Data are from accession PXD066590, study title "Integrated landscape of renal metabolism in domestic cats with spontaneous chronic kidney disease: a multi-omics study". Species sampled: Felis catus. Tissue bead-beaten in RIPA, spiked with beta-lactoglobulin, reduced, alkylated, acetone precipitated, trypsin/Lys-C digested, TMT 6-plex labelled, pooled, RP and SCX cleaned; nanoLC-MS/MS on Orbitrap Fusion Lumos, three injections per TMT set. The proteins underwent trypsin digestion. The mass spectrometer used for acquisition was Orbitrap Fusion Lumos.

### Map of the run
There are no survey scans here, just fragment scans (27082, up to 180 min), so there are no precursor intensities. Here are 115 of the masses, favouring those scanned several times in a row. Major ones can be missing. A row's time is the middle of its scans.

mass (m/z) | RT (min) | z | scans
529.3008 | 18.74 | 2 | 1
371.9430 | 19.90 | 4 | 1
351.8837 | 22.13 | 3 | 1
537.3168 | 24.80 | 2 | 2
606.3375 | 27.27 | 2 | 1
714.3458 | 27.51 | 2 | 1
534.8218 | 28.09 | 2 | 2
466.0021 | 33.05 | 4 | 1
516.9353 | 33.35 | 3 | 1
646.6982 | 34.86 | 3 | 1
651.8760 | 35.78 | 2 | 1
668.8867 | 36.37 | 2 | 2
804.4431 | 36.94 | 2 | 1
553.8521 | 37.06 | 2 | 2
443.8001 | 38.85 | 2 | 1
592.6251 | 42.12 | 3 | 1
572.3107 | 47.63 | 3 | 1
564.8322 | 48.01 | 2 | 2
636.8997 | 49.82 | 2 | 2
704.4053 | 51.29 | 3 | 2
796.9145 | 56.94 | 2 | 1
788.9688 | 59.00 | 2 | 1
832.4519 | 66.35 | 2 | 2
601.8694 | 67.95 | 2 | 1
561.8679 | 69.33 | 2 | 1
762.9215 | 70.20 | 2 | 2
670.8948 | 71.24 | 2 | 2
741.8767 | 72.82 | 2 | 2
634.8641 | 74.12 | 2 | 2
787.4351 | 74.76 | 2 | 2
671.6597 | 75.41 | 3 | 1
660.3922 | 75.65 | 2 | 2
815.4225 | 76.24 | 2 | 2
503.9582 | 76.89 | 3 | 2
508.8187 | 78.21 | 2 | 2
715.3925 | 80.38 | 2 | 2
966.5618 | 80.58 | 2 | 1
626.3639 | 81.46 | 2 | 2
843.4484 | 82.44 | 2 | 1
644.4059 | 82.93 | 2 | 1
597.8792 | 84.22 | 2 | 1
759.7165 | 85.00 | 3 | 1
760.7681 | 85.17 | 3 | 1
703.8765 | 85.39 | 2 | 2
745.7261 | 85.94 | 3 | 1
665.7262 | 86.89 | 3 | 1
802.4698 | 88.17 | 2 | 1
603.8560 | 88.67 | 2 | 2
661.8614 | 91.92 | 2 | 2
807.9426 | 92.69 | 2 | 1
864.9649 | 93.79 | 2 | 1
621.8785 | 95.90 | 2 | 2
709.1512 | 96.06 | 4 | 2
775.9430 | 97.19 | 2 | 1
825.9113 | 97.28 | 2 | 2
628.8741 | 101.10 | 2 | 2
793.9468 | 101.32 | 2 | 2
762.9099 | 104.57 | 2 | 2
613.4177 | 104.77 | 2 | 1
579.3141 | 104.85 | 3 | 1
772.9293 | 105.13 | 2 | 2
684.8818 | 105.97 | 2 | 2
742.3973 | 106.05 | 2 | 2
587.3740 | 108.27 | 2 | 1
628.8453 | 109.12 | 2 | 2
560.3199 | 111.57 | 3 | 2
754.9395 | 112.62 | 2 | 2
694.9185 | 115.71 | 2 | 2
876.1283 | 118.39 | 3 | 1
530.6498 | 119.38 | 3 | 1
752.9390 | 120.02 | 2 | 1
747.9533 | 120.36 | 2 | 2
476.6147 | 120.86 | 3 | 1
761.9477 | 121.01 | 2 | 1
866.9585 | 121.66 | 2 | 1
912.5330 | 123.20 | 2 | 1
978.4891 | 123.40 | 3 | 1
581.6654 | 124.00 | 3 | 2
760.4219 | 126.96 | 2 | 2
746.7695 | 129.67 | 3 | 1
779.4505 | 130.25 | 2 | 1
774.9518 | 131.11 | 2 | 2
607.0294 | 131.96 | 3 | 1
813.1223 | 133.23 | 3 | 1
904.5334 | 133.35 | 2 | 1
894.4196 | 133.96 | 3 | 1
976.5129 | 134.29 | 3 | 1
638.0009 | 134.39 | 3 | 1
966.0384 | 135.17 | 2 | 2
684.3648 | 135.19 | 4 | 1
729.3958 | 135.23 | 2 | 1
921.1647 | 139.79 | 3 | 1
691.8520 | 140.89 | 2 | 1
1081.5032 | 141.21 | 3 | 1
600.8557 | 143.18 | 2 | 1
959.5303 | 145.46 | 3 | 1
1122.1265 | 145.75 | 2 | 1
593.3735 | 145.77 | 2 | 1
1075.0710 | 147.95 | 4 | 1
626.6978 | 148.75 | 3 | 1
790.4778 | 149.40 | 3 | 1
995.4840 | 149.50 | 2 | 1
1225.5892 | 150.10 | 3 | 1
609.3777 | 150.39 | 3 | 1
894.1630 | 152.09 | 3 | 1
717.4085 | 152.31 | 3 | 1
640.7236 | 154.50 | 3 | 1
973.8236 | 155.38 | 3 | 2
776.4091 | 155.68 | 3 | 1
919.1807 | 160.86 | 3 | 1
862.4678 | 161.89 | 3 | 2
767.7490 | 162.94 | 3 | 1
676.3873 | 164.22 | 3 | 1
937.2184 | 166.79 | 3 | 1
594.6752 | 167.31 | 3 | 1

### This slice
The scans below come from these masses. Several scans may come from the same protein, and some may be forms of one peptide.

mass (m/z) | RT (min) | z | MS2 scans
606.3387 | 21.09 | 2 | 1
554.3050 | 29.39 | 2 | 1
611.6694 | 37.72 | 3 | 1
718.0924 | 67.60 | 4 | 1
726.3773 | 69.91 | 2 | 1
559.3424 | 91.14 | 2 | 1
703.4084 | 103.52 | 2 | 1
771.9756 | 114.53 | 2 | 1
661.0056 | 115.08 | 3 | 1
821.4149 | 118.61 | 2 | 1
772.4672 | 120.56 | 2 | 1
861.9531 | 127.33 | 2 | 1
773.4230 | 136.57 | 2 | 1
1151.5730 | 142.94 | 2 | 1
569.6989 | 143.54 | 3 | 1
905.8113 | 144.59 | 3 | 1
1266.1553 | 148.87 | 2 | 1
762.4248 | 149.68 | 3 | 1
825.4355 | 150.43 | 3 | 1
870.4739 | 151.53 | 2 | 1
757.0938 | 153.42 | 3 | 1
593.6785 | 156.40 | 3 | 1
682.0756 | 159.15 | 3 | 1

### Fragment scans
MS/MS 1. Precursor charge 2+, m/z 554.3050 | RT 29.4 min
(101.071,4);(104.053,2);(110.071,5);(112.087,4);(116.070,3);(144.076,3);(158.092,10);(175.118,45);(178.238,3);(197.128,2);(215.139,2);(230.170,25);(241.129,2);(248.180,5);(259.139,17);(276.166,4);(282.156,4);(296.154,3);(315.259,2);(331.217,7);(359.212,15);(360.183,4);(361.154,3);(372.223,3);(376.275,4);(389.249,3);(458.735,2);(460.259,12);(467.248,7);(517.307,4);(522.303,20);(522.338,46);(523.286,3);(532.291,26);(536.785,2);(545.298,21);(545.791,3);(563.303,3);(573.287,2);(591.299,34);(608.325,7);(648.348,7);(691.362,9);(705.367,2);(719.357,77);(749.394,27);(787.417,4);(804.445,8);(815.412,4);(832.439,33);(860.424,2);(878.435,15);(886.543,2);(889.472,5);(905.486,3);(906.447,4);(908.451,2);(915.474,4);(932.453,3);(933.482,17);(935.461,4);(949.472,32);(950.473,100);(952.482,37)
Peptide call: (tmt)-ETMQITR [99%]
Assignments: 175.118 y1, 276.166 y2, 389.249 y3, 517.307 y4, 648.348 y5, 749.394 y6, 359.212 b1, 460.259 b2, 591.299 b3, 719.357 b4, 832.439 b5, 933.482 b6, 158.092 y1-17, 259.139 y2-17, 372.223 y3-17, 573.287 b3-18, 815.412 b5-17, 915.474 b6-18, 331.217 a1, 563.303 a3, 691.362 a4, 804.445 a5, 545.298 parent-18^2, 545.791 parent-17^2, 197.128 internal IT-18, 215.139 internal IT, 361.154 internal TMQ, 101.071 Imm-Q, 104.053 Imm-M, 112.087 Imm-R-17, 230.170 intact tag

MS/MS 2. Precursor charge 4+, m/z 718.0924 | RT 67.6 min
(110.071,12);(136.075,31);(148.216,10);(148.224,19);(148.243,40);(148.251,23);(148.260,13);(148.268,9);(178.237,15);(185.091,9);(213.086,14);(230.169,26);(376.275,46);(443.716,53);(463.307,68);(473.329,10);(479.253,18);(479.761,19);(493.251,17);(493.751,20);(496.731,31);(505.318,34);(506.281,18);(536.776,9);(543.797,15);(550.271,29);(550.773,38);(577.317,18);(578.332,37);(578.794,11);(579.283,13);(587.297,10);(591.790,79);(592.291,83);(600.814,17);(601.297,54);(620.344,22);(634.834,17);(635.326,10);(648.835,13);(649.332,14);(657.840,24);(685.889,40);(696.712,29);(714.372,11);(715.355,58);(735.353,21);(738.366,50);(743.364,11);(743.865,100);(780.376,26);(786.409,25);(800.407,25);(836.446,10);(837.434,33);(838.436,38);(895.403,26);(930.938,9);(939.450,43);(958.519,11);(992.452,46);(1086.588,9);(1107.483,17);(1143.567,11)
Peptide call: (tmt)-ARPEGAFQNNDGLYDPDC(cam)DEK(tmt) [99%]
Assignments: 376.275 y1, 505.318 y2, 620.344 y3, 780.376 y4, 895.403 y5, 992.452 y6, 496.731 y6^2, 1107.483 y7, 1086.588 b8, 543.797 b8^2, 600.814 b9^2, 657.840 b10^2, 715.355 b11^2, 743.865 b12^2, 800.407 b13^2, 939.450 b15^2, 648.835 b10-18^2, 649.332 b10-17^2, 735.353 b12-17^2, 930.938 b15-17^2, 136.075 Imm-Y, 230.169 intact tag

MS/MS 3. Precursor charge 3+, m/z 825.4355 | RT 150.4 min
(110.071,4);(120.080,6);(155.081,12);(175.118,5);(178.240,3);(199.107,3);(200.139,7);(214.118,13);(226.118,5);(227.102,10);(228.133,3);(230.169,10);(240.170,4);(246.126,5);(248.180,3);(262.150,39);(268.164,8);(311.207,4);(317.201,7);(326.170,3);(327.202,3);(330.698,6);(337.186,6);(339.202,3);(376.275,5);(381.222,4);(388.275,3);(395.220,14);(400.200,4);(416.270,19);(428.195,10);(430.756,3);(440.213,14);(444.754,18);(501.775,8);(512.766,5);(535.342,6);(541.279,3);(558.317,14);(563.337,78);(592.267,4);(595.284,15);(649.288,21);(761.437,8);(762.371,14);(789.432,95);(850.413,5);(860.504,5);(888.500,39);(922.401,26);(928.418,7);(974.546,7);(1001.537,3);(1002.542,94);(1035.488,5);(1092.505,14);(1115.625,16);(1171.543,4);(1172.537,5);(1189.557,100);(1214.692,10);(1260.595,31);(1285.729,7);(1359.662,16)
Peptide call: (tmt)-SVFPEVNIVAPGIC(cam)IGNTDSR [99%]
Assignments: 175.118 y1, 262.150 y2, 592.267 y5, 649.288 y6, 762.371 y7, 922.401 y8, 1035.488 y9, 1092.505 y10, 1189.557 y11, 595.284 y11^2, 1260.595 y12, 1359.662 y13, 317.201 b1, 416.270 b2, 563.337 b3, 789.432 b5, 888.500 b6, 1002.542 b7, 1115.625 b8, 1214.692 b9, 1285.729 b10, 1171.543 y11-18, 1172.537 y11-17, 388.275 a2, 535.342 a3, 761.437 a5, 860.504 a6, 974.546 a7, 155.081 internal PG, 199.107 internal PE-28, 200.139 internal NI-28, 214.118 internal VN, 226.118 internal APG, 227.102 internal PE, 228.133 internal NI, 268.164 internal VAP, 326.170 internal PEV, 327.202 internal VNI, 339.202 internal APGI, 428.195 internal PGIC(cam), 440.213 internal PEVN, 541.279 internal PGIC(cam)I, 120.080 Imm-F, 230.169 intact tag

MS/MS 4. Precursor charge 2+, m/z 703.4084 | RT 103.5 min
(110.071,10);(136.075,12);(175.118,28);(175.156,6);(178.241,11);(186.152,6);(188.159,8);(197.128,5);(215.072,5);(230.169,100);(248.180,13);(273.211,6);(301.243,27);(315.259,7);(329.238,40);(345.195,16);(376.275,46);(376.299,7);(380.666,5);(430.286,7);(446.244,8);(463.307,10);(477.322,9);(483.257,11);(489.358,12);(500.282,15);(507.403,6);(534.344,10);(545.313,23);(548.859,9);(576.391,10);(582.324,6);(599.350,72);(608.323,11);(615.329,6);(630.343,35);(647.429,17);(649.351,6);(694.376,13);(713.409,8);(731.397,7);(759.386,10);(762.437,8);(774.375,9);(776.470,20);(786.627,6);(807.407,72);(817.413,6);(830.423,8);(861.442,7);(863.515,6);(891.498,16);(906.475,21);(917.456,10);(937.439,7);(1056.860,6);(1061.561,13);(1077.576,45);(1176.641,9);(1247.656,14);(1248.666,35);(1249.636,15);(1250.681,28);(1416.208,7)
Peptide call: (tmt)-VWDEASLK(tmt) [99%]
Assignments: 376.275 y1, 489.358 y2, 576.391 y3, 647.429 y4, 776.470 y5, 891.498 y6, 1077.576 y7, 329.238 b1, 630.343 b3, 759.386 b4, 830.423 b5, 917.456 b6, 301.243 a1, 230.169 intact tag
Probable second peptide in the scan: (tmt)-DTVFDVPVER (2+, m/z 703.38): 175.118 y1, 446.244 b2, 500.282 y4, 545.313 b3, 599.350 y5, 807.407 b5, 861.442 y7, 906.475 b6, 1061.561 y9

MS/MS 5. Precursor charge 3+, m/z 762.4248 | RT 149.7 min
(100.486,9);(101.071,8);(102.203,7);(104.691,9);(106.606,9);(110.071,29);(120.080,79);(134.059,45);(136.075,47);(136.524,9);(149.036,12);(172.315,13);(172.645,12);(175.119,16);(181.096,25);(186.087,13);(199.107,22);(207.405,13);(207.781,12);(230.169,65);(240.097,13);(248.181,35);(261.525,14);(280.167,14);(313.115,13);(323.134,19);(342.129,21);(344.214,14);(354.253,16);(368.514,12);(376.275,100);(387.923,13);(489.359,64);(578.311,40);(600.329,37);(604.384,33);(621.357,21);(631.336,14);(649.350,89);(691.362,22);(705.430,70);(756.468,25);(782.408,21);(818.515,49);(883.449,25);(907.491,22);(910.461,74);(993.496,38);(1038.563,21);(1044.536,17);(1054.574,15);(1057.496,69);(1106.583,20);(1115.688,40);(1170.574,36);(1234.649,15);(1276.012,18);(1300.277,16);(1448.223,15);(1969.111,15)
Peptide call: (tmt)-NQAGYFM(ox)LPTVITDIK(tmt) [99%]
Assignments: 376.275 y1, 489.359 y2, 604.384 y3, 705.430 y4, 818.515 y5, 1115.688 y8, 907.491 y14^2, 344.214 b1, 600.329 b4, 910.461 b6, 1057.496 b7, 1170.574 b8, 993.496 b7-64, 1106.583 b8-64, 181.096 internal PT-18, 199.107 internal PT, 101.071 Imm-Q, 120.080 Imm-F, 136.075 Imm-Y, 230.169 intact tag

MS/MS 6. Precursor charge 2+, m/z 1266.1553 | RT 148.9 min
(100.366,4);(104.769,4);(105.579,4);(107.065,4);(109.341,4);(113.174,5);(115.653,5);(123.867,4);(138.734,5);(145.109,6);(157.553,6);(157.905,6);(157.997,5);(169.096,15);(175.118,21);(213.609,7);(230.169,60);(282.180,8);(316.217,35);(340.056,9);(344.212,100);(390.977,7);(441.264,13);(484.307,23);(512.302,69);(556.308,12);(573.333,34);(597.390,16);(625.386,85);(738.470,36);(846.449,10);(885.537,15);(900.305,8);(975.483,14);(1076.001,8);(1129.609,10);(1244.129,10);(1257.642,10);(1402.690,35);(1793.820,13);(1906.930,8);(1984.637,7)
Peptide call: (tmt)-NPAIIFEDANLEEC(cam)IPTTVR [99%]
Assignments: 175.118 y1, 573.333 y5, 846.449 y7, 975.483 y8, 1402.690 y12, 1793.820 y15, 1906.930 y16, 344.212 b1, 441.264 b2, 512.302 b3, 625.386 b4, 738.470 b5, 885.537 b6, 1129.609 b8, 556.308 y5-17, 316.217 a1, 484.307 a3, 597.390 a4, 1257.642 parent-17^2, 169.096 internal PA, 282.180 internal PAI, 230.169 intact tag

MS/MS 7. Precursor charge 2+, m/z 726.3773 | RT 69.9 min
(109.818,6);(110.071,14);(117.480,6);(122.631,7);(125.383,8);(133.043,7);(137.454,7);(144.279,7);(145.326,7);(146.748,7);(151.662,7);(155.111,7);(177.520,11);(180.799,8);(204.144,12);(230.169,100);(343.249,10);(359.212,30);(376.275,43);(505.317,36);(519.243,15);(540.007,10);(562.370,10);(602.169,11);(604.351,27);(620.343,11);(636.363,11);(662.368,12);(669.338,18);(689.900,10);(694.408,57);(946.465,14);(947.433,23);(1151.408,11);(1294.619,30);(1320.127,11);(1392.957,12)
Peptide call: (tmt)-EFYYDEK(tmt) [99%]
Assignments: 376.275 y1, 505.317 y2, 620.343 y3, 946.465 y5, 359.212 b1, 669.338 b3, 947.433 b5, 230.169 intact tag

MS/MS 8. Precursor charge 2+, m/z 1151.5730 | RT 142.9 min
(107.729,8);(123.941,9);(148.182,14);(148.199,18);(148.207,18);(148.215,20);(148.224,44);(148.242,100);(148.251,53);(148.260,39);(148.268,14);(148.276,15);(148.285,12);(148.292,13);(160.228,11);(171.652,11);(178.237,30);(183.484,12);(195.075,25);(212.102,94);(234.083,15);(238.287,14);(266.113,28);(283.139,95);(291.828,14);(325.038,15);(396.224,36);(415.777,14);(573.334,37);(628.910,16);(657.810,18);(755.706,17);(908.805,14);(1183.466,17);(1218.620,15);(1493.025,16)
Against scan 6, this peptide measures about 229.16 Da lighter. Shared peaks include that scan's y5. Shifted by that mass: that scan's b2 to 212.102, b3 to 283.139, b4 to 396.224.
Peptide call: NPAIIFEDANLEEC(cam)IPTTVR [60%]
Assignments: 573.334 y5, 212.102 b2, 283.139 b3, 396.224 b4, 657.810 y11-17^2, 195.075 b2-17, 266.113 b3-17

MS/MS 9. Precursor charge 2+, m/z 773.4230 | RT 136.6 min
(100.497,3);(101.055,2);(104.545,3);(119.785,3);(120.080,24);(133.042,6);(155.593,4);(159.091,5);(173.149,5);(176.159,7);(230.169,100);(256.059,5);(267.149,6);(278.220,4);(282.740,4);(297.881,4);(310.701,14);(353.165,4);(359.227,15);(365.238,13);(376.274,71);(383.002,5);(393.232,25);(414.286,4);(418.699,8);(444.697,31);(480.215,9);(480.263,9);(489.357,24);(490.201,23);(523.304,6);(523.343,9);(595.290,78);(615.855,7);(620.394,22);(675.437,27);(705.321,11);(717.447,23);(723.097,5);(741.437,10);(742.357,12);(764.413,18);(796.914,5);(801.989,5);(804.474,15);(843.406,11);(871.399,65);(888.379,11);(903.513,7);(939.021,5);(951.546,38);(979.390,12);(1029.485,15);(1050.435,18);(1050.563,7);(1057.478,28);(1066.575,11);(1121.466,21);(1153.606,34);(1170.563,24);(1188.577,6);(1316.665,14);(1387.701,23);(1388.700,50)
Peptide call: (tmt)-YSDFEWLK(tmt) [99%]
Assignments: 376.274 y1, 489.357 y2, 675.437 y3, 804.474 y4, 951.546 y5, 1066.575 y6, 1153.606 y7, 393.232 b1, 480.263 b2, 595.290 b3, 742.357 b4, 871.399 b5, 1057.478 b6, 1170.563 b7, 365.238 a1, 843.406 a5, 1029.485 a6, 764.413 parent-18^2, 120.080 Imm-F, 159.091 Imm-W, 230.169 intact tag

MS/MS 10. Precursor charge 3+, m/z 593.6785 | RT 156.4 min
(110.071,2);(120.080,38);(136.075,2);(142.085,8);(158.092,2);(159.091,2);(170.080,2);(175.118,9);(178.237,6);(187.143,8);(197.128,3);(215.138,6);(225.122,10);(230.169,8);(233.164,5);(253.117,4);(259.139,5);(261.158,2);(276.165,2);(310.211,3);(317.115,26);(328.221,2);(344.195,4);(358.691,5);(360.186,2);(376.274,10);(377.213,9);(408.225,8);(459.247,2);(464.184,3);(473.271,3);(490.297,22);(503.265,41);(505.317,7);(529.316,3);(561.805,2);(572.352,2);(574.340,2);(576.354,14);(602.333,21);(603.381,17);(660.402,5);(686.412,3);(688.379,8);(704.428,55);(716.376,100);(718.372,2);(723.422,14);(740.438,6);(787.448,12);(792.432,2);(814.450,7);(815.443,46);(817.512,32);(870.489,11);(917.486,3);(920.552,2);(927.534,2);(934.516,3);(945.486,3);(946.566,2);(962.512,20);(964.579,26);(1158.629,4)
Peptide call: (tmt)-GTDVNVFITILTTR [99%]
Assignments: 175.118 y1, 276.165 y2, 377.213 y3, 490.297 y4, 603.381 y5, 704.428 y6, 817.512 y7, 964.579 y8, 503.265 b3, 602.333 b4, 716.376 b5, 815.443 b6, 962.512 b7, 158.092 y1-17, 259.139 y2-17, 360.186 y3-17, 473.271 y4-17, 686.412 y6-18, 946.566 y8-18, 945.486 b7-17, 1158.629 b9-18, 574.340 a4, 688.379 a5, 787.448 a6, 934.516 a7, 187.143 internal IT-28, 197.128 internal IT-18, 215.138 internal IT, 233.164 internal FI-28, 261.158 internal FI, 310.211 internal ITI-18, 328.221 internal ITI, 120.080 Imm-F, 230.169 intact tag

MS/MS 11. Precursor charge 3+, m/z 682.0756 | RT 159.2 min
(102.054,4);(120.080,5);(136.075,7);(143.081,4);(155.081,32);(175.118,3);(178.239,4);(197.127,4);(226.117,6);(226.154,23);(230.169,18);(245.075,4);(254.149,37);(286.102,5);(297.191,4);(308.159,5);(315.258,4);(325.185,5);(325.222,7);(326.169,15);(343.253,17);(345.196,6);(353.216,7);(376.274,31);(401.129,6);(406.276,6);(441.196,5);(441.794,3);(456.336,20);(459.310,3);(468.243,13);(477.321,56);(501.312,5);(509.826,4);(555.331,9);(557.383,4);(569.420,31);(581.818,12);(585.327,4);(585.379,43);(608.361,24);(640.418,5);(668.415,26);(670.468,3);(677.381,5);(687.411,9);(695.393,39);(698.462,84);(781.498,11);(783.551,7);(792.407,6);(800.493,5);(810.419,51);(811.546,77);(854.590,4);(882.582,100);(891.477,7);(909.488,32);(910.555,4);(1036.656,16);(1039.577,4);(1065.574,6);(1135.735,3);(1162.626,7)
Peptide call: (tmt)-ILELLAPGVVDSMTK(tmt) [99%]
Assignments: 376.274 y1, 477.321 y2, 608.361 y3, 695.393 y4, 810.419 y5, 909.488 y6, 1065.574 y8, 1162.626 y9, 581.818 y9^2, 343.253 b1, 456.336 b2, 585.379 b3, 698.462 b4, 811.546 b5, 882.582 b6, 1036.656 b8, 459.310 y2-18, 677.381 y4-18, 792.407 y5-18, 891.477 y6-18, 315.258 a1, 557.383 a3, 670.468 a4, 783.551 a5, 854.590 a6, 155.081 internal PG, 226.117 internal APG, 254.149 internal PGV, 325.185 internal APGV, 353.216 internal PGVV, 468.243 internal PGVVD, 102.054 Imm-E, 230.169 intact tag

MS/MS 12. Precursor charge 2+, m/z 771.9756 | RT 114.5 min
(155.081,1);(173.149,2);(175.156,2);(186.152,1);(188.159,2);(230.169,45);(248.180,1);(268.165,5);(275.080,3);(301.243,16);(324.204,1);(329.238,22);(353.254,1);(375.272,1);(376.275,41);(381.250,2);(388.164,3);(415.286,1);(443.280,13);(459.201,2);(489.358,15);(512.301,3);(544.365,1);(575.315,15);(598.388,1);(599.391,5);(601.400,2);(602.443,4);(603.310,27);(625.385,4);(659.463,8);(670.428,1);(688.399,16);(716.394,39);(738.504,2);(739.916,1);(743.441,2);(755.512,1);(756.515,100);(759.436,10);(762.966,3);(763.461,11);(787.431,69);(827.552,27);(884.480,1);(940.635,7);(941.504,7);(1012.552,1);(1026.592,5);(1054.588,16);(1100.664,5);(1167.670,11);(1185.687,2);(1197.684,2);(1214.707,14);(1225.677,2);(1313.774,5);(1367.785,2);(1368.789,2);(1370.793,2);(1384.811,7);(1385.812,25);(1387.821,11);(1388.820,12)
Peptide call: (tmt)-VNC(cam)LAPGLIK(tmt) [99%]
Assignments: 376.275 y1, 489.358 y2, 602.443 y3, 659.463 y4, 756.515 y5, 827.552 y6, 940.635 y7, 1100.664 y8, 1214.707 y9, 329.238 b1, 443.280 b2, 603.310 b3, 716.394 b4, 787.431 b5, 884.480 b6, 941.504 b7, 1054.588 b8, 1167.670 b9, 1197.684 y9-17, 301.243 a1, 415.286 a2, 575.315 a3, 688.399 a4, 759.436 a5, 1026.592 a8, 762.966 parent-18^2, 763.461 parent-17^2, 155.081 internal PG, 268.165 internal PGL, 275.080 internal NC(cam), 381.250 internal PGLI, 388.164 internal NC(cam)L, 459.201 internal NC(cam)LA, 230.169 intact tag

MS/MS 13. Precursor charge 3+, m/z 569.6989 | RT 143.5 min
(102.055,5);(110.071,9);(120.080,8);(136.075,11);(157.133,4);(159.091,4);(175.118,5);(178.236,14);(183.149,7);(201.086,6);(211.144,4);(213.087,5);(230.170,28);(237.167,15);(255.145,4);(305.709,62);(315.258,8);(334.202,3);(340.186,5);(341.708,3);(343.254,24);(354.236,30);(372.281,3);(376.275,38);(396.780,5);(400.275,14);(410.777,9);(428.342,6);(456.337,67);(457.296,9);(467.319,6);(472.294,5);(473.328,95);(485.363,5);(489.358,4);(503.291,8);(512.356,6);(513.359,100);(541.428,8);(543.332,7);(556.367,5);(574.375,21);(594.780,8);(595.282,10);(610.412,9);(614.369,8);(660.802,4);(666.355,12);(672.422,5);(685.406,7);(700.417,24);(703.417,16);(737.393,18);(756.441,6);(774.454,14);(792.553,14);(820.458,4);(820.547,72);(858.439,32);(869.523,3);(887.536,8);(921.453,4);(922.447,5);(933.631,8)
Peptide call: (tmt)-GILPPILAETPK(tmt) [98%]
Assignments: 376.275 y1, 473.328 y2, 237.167 y2^2, 574.375 y3, 703.417 y4, 774.454 y5, 887.536 y6, 400.275 b2, 513.359 b3, 610.412 b4, 820.547 b6, 933.631 b7, 556.367 y3-18, 685.406 y4-18, 756.441 y5-18, 869.523 y6-18, 372.281 a2, 485.363 a3, 792.553 a6, 183.149 internal LP-28, 201.086 internal AE, 211.144 internal LP, 102.055 Imm-E, 230.170 intact tag
Probable second peptide in the scan: (tmt)-LEAAEDIAYQLSR (3+, m/z 569.98): 175.118 y1, 472.294 b2, 503.291 y4, 543.332 b3, 614.369 b4, 666.355 y5, 737.393 y6, 858.439 b6

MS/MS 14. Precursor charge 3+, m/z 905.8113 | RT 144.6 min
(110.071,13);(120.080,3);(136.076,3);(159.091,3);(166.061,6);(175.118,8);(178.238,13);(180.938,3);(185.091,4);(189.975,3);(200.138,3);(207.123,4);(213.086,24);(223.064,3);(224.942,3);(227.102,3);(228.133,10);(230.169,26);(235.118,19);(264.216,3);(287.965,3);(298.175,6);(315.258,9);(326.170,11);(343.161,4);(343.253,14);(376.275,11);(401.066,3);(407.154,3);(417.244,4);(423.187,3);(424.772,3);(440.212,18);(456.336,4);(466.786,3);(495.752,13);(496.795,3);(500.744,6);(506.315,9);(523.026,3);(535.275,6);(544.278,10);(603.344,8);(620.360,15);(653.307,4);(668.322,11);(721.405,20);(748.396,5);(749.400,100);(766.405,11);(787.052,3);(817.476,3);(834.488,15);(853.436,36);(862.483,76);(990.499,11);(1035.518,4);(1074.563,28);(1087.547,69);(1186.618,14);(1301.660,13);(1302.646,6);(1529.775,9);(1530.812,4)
Peptide call: (tmt)-IYNEIPDINLDVPHSYSVLER [99%]
Assignments: 175.118 y1, 417.244 y3, 603.344 y5, 766.405 y6, 853.436 y7, 990.499 y8, 495.752 y8^2, 1087.547 y9, 544.278 y9^2, 1186.618 y10, 343.253 b1, 506.315 b2, 620.360 b3, 749.400 b4, 862.483 b5, 1074.563 b7, 748.396 y6-18, 535.275 y9-18^2, 315.258 a1, 721.405 a4, 834.488 a5, 185.091 internal PD-28, 200.138 internal IN-28, 207.123 internal PH-28, 213.086 internal PD, 228.133 internal IN, 235.118 internal PH, 326.170 internal IPD, 343.161 internal DIN, 407.154 internal YNE, 440.212 internal PDIN, 668.322 internal PDINLD, 110.071 Imm-H, 136.076 Imm-Y, 230.169 intact tag

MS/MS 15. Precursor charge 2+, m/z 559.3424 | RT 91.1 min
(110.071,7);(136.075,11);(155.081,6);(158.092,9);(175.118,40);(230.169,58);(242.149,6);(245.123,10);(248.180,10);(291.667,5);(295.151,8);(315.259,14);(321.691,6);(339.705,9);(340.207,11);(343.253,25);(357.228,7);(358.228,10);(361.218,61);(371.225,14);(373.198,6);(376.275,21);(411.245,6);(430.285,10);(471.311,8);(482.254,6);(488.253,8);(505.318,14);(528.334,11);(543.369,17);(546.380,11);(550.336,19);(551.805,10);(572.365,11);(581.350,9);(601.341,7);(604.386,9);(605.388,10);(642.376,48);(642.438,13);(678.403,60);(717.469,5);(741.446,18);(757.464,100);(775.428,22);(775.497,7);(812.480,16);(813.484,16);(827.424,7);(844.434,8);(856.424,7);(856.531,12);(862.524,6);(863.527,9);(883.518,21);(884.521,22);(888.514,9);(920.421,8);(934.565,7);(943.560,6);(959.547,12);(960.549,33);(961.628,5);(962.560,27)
Peptide call: (tmt)-LSLVDVSR [99%]
Assignments: 175.118 y1, 361.218 y3, 775.428 y7, 343.253 b1, 430.285 b2, 543.369 b3, 642.438 b4, 757.464 b5, 856.531 b6, 943.560 b7, 158.092 y1-17, 245.123 y2-17, 315.259 a1, 550.336 parent-18^2, 230.169 intact tag

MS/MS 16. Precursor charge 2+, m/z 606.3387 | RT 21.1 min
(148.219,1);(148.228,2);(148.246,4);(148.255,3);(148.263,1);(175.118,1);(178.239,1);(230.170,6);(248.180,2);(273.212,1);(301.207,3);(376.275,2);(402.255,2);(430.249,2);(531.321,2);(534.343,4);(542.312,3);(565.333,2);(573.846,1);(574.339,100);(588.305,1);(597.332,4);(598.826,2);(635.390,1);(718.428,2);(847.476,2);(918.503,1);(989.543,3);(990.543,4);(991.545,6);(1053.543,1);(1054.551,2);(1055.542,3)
Peptide call: (tmt)-AEM(ox)TGTK(tmt) [90%]
Assignments: 376.275 y1, 534.343 y3, 635.390 y4, 301.207 b1, 430.249 b2, 718.428 y5-64, 847.476 y6-64, 273.212 a1, 402.255 a2, 574.339 parent-64^2, 597.332 parent-18^2, 230.170 intact tag

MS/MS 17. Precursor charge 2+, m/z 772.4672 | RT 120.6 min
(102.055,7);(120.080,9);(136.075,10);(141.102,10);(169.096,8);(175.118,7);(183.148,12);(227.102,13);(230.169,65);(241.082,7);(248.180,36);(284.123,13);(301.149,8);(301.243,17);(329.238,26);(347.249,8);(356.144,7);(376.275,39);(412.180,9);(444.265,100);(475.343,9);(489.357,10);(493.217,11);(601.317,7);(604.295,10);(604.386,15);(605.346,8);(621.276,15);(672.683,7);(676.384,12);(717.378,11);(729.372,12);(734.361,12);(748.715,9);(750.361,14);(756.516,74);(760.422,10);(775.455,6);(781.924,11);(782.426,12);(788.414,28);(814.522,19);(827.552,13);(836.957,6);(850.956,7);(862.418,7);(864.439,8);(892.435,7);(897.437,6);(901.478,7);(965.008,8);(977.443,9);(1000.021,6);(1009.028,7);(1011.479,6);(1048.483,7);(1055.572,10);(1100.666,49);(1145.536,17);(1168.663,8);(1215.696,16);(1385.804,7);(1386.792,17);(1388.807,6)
Compared with scan 12, this peptide measures about 0.98 Da heavier. Shared peaks include that scan's b1, y1, y2, y5, y6 and y8. Moved by the same mass: that scan's b2 to 444.265, b3 to 604.295, b4 to 717.378, b5 to 788.414, b8 to 1055.572.
Peptide call: (tmt)-VN(deam)C(cam)LAPGLIK(tmt) [99%]
Assignments: 376.275 y1, 489.357 y2, 756.516 y5, 827.552 y6, 1100.666 y8, 1215.696 y9, 329.238 b1, 444.265 b2, 604.295 b3, 717.378 b4, 788.414 b5, 1055.572 b8, 1168.663 b9, 301.243 a1, 760.422 a5, 141.102 internal AP-28, 169.096 internal AP, 230.169 intact tag

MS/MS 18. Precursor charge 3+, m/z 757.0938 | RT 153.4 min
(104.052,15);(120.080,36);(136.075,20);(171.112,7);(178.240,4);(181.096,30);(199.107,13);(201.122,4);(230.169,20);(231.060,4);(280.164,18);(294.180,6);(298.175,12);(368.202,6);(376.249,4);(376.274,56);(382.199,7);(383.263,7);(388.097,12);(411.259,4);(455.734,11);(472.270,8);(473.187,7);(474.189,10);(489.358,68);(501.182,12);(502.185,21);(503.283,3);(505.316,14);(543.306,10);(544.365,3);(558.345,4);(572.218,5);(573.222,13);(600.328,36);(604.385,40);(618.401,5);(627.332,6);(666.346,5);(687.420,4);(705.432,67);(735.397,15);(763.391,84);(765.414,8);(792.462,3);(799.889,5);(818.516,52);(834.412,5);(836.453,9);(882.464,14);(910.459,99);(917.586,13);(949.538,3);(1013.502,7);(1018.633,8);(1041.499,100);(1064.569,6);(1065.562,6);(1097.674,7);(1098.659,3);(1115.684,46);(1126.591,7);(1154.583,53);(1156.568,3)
Relative to scan 5, the neutral mass is about 15.99 Da lighter. Recurring here: that scan's b4, b6, y1, y2, y3, y4, y5 and y8. Moved by the same mass: scan 5's b7 to 1041.499, b8 to 1154.583.
Peptide call: (tmt)-NQAGYFMLPTVITDIK(tmt) [99%]
Assignments: 376.274 y1, 489.358 y2, 604.385 y3, 705.432 y4, 818.516 y5, 917.586 y6, 1018.633 y7, 1115.684 y8, 558.345 y8^2, 472.270 b2, 543.306 b3, 600.328 b4, 763.391 b5, 910.459 b6, 1041.499 b7, 1154.583 b8, 294.180 y3-17^2, 687.420 y4-18, 1097.674 y8-18, 1098.659 y8-17, 735.397 a5, 882.464 a6, 1013.502 a7, 1126.591 a8, 171.112 internal PT-28, 181.096 internal PT-18, 199.107 internal PT, 201.122 internal TV, 280.164 internal PTV-18, 298.175 internal PTV, 411.259 internal LPTV, 627.332 internal PTVITD, 104.052 Imm-M, 120.080 Imm-F, 136.075 Imm-Y, 230.169 intact tag

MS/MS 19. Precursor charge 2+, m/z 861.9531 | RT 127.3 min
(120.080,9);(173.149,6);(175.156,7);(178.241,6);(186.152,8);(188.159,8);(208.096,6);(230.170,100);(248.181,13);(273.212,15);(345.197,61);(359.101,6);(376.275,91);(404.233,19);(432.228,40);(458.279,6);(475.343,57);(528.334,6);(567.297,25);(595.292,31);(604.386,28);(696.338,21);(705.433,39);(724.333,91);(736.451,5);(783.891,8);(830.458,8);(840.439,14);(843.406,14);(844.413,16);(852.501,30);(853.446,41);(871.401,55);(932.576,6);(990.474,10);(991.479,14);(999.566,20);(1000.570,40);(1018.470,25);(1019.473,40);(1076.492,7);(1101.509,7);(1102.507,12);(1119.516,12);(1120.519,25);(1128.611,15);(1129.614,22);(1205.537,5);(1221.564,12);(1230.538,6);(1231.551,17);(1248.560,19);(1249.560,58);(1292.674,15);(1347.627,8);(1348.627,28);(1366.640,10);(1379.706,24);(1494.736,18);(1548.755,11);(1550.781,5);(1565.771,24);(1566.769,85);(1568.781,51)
Peptide call: (tmt)-DSYEFFTEVK(tmt) [99%]
Assignments: 376.275 y1, 475.343 y2, 604.386 y3, 705.433 y4, 852.501 y5, 999.566 y6, 1128.611 y7, 345.197 b1, 432.228 b2, 595.292 b3, 724.333 b4, 871.401 b5, 1018.470 b6, 1119.516 b7, 1248.560 b8, 1347.627 b9, 1101.509 b7-18, 1230.538 b8-18, 404.233 a2, 567.297 a3, 696.338 a4, 843.406 a5, 990.474 a6, 853.446 parent-17^2, 120.080 Imm-F, 230.170 intact tag

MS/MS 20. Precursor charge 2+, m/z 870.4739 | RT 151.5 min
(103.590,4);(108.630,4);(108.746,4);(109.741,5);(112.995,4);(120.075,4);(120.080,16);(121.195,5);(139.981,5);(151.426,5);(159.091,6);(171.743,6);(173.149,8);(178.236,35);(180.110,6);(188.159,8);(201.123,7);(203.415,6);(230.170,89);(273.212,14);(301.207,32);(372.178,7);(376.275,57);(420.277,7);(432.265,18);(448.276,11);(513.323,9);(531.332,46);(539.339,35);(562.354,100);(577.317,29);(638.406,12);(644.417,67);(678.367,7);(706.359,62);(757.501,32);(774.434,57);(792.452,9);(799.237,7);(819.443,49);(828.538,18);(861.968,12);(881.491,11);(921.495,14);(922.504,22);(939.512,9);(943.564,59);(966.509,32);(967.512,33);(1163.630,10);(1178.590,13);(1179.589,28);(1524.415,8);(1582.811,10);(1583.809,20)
Peptide call: (tmt)-AFEELFPDWK(tmt) [99%]
Assignments: 376.275 y1, 562.354 y2, 774.434 y4, 921.495 y5, 1163.630 y7, 301.207 b1, 448.276 b2, 577.317 b3, 706.359 b4, 819.443 b5, 966.509 b6, 1178.590 b8, 273.212 a1, 420.277 a2, 678.367 a4, 372.178 internal EEL, 120.080 Imm-F, 159.091 Imm-W, 230.170 intact tag, 967.512 b6 iso1

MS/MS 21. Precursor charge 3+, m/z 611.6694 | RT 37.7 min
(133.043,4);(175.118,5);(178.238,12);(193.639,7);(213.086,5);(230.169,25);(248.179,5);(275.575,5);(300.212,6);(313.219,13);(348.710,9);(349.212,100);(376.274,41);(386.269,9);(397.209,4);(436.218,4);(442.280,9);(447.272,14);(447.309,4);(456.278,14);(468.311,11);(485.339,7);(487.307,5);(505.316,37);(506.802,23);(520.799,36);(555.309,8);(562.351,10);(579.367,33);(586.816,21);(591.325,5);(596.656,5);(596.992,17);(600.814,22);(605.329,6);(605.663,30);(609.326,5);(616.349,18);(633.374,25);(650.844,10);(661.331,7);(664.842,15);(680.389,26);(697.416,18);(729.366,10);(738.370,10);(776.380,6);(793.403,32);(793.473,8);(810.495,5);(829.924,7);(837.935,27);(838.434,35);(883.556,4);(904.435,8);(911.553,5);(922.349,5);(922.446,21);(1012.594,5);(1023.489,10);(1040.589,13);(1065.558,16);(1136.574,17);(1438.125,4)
Peptide call: (tmt)-RVPDITEC(cam)QEK(tmt) [99%]
Assignments: 376.274 y1, 505.316 y2, 633.374 y3, 793.403 y4, 397.209 y4^2, 922.446 y5, 1023.489 y6, 1136.574 y7, 386.269 b1, 193.639 b1^2, 485.339 b2, 697.416 b4, 349.212 b4^2, 810.495 b5, 911.553 b6, 456.278 b6^2, 1040.589 b7, 520.799 b7^2, 600.814 b8^2, 664.842 b9^2, 729.366 b10^2, 487.307 y2-18, 616.349 y3-17, 776.380 y4-17, 904.435 y5-18, 468.311 b2-17, 680.389 b4-17, 793.473 b5-17, 447.272 b6-18^2, 883.556 a6, 1012.594 a7, 605.663 parent-18^3, 213.086 internal PD, 133.043 Imm-C(cam), 230.169 intact tag

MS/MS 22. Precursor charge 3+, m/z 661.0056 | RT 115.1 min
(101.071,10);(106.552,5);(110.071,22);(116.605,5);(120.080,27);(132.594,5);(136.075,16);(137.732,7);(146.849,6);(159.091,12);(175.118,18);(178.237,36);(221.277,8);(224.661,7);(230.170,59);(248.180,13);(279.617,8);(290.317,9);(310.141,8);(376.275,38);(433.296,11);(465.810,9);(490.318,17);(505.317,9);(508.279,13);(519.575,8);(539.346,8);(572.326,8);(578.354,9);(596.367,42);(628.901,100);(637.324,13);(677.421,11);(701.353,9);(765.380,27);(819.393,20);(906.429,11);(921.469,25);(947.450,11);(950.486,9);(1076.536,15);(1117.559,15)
Peptide call: (tmt)-FMEQVGLQC(cam)SHFLR [99%]
Assignments: 175.118 y1, 572.326 y4, 819.393 y6, 947.450 y7, 1117.559 y9, 508.279 b2, 637.324 b3, 765.380 b4, 921.469 b6, 101.071 Imm-Q, 110.071 Imm-H, 120.080 Imm-F, 230.170 intact tag

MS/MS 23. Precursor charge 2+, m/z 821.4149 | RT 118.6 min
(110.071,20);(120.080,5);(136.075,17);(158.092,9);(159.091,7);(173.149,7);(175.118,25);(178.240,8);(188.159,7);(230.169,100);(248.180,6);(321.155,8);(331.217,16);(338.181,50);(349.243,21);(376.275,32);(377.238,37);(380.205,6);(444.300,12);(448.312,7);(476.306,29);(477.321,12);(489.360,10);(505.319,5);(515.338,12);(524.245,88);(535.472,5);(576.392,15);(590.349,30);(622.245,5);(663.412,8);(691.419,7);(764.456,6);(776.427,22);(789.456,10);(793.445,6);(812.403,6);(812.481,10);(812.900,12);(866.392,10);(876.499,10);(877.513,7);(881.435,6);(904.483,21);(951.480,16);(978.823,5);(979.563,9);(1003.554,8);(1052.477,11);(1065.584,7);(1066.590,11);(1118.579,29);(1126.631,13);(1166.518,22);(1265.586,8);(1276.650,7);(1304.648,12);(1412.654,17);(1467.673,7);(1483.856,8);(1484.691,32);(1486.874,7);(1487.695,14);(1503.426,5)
Peptide call: (tmt)-FVNWQVDGEYR [99%]
Assignments: 175.118 y1, 338.181 y2, 524.245 y4, 866.392 y7, 1052.477 y8, 1166.518 y9, 1265.586 y10, 377.238 b1, 476.306 b2, 590.349 b3, 776.427 b4, 904.483 b5, 1003.554 b6, 1118.579 b7, 1304.648 b9, 158.092 y1-17, 321.155 y2-17, 622.245 y5-17, 349.243 a1, 448.312 a2, 1276.650 a9, 812.403 parent-18^2, 812.900 parent-17^2, 120.080 Imm-F, 136.075 Imm-Y, 159.091 Imm-W, 230.169 intact tag
Probable second peptide in the scan: (tmt)-TLAFTSVDVTK(tmt) (2+, m/z 820.49): 376.275 y1, 444.300 b2, 477.321 y2, 515.338 b3, 576.392 y3, 691.419 y4, 877.513 y6

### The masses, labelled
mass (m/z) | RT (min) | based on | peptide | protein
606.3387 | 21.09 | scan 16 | (tmt)-AEM(ox)TGTK(tmt) | EPCAM
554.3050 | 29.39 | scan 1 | (tmt)-ETMQITR | Dehydrogenase/reductase SDR family member 4 (A0ABI7ZW35)
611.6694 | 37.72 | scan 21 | (tmt)-RVPDITEC(cam)QEK(tmt) | NDUFB10
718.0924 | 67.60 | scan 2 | (tmt)-ARPEGAFQNNDGLYDPDC(cam)DEK(tmt) | EPCAM
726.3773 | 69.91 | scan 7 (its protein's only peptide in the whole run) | (tmt)-EFYYDEK(tmt) | ATP6V1C2 (rests on one peptide)
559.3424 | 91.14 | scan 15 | (tmt)-LSLVDVSR | SPRYD4
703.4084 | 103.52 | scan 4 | (tmt)-VWDEASLK(tmt) | SDSL
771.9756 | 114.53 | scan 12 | (tmt)-VNC(cam)LAPGLIK(tmt) | Dehydrogenase/reductase SDR family member 4 (A0ABI7ZW35)
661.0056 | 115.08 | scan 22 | (tmt)-FMEQVGLQC(cam)SHFLR | UGT3A2
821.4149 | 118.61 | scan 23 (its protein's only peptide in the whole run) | (tmt)-FVNWQVDGEYR | TOMM40 (rests on one peptide)
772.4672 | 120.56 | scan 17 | (tmt)-VN(deam)C(cam)LAPGLIK(tmt) | Dehydrogenase/reductase SDR family member 4 (A0ABI7ZW35)
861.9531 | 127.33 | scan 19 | (tmt)-DSYEFFTEVK(tmt) | ALDH8A1
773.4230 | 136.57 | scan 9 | (tmt)-YSDFEWLK(tmt) | SNX12
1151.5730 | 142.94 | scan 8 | NPAIIFEDANLEEC(cam)IPTTVR (uncertain) | ALDH8A1, if the peptide is right
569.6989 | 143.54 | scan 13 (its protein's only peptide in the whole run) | (tmt)-GILPPILAETPK(tmt) | SLC25A21 (rests on one peptide)
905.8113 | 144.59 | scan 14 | (tmt)-IYNEIPDINLDVPHSYSVLER | PDCD4
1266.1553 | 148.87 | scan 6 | (tmt)-NPAIIFEDANLEEC(cam)IPTTVR | ALDH8A1
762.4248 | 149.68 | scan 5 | (tmt)-NQAGYFM(ox)LPTVITDIK(tmt) | ALDH8A1
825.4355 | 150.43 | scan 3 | (tmt)-SVFPEVNIVAPGIC(cam)IGNTDSR | PM20D1
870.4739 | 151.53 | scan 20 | (tmt)-AFEELFPDWK(tmt) | ETFDH
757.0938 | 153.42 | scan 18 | (tmt)-NQAGYFMLPTVITDIK(tmt) | ALDH8A1
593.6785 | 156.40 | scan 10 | (tmt)-GTDVNVFITILTTR | ANXA1
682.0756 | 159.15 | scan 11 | (tmt)-ILELLAPGVVDSMTK(tmt) | SERPINB1

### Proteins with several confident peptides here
- Scans 1, 12 and 17: 2 peptides of Dehydrogenase/reductase SDR family member 4 (LOC101098145, A0ABI7ZW35). These scans cover residues 208-217 and 236-242 of its 307 residues.
- Scans 2 and 16: 2 peptides of Epithelial cell adhesion molecule (EPCAM, A0ABI7X5K1). These scans cover residues 71-77 and 82-102 of its 314 residues.
- Scans 5, 6, 18 and 19: 3 peptides of Aldehyde dehydrogenase domain-containing protein (ALDH8A1, A0ABI7X8L8). These scans cover residues 289-308, 398-413 and 503-512 of its 518 residues. Scan 8 may belong here too.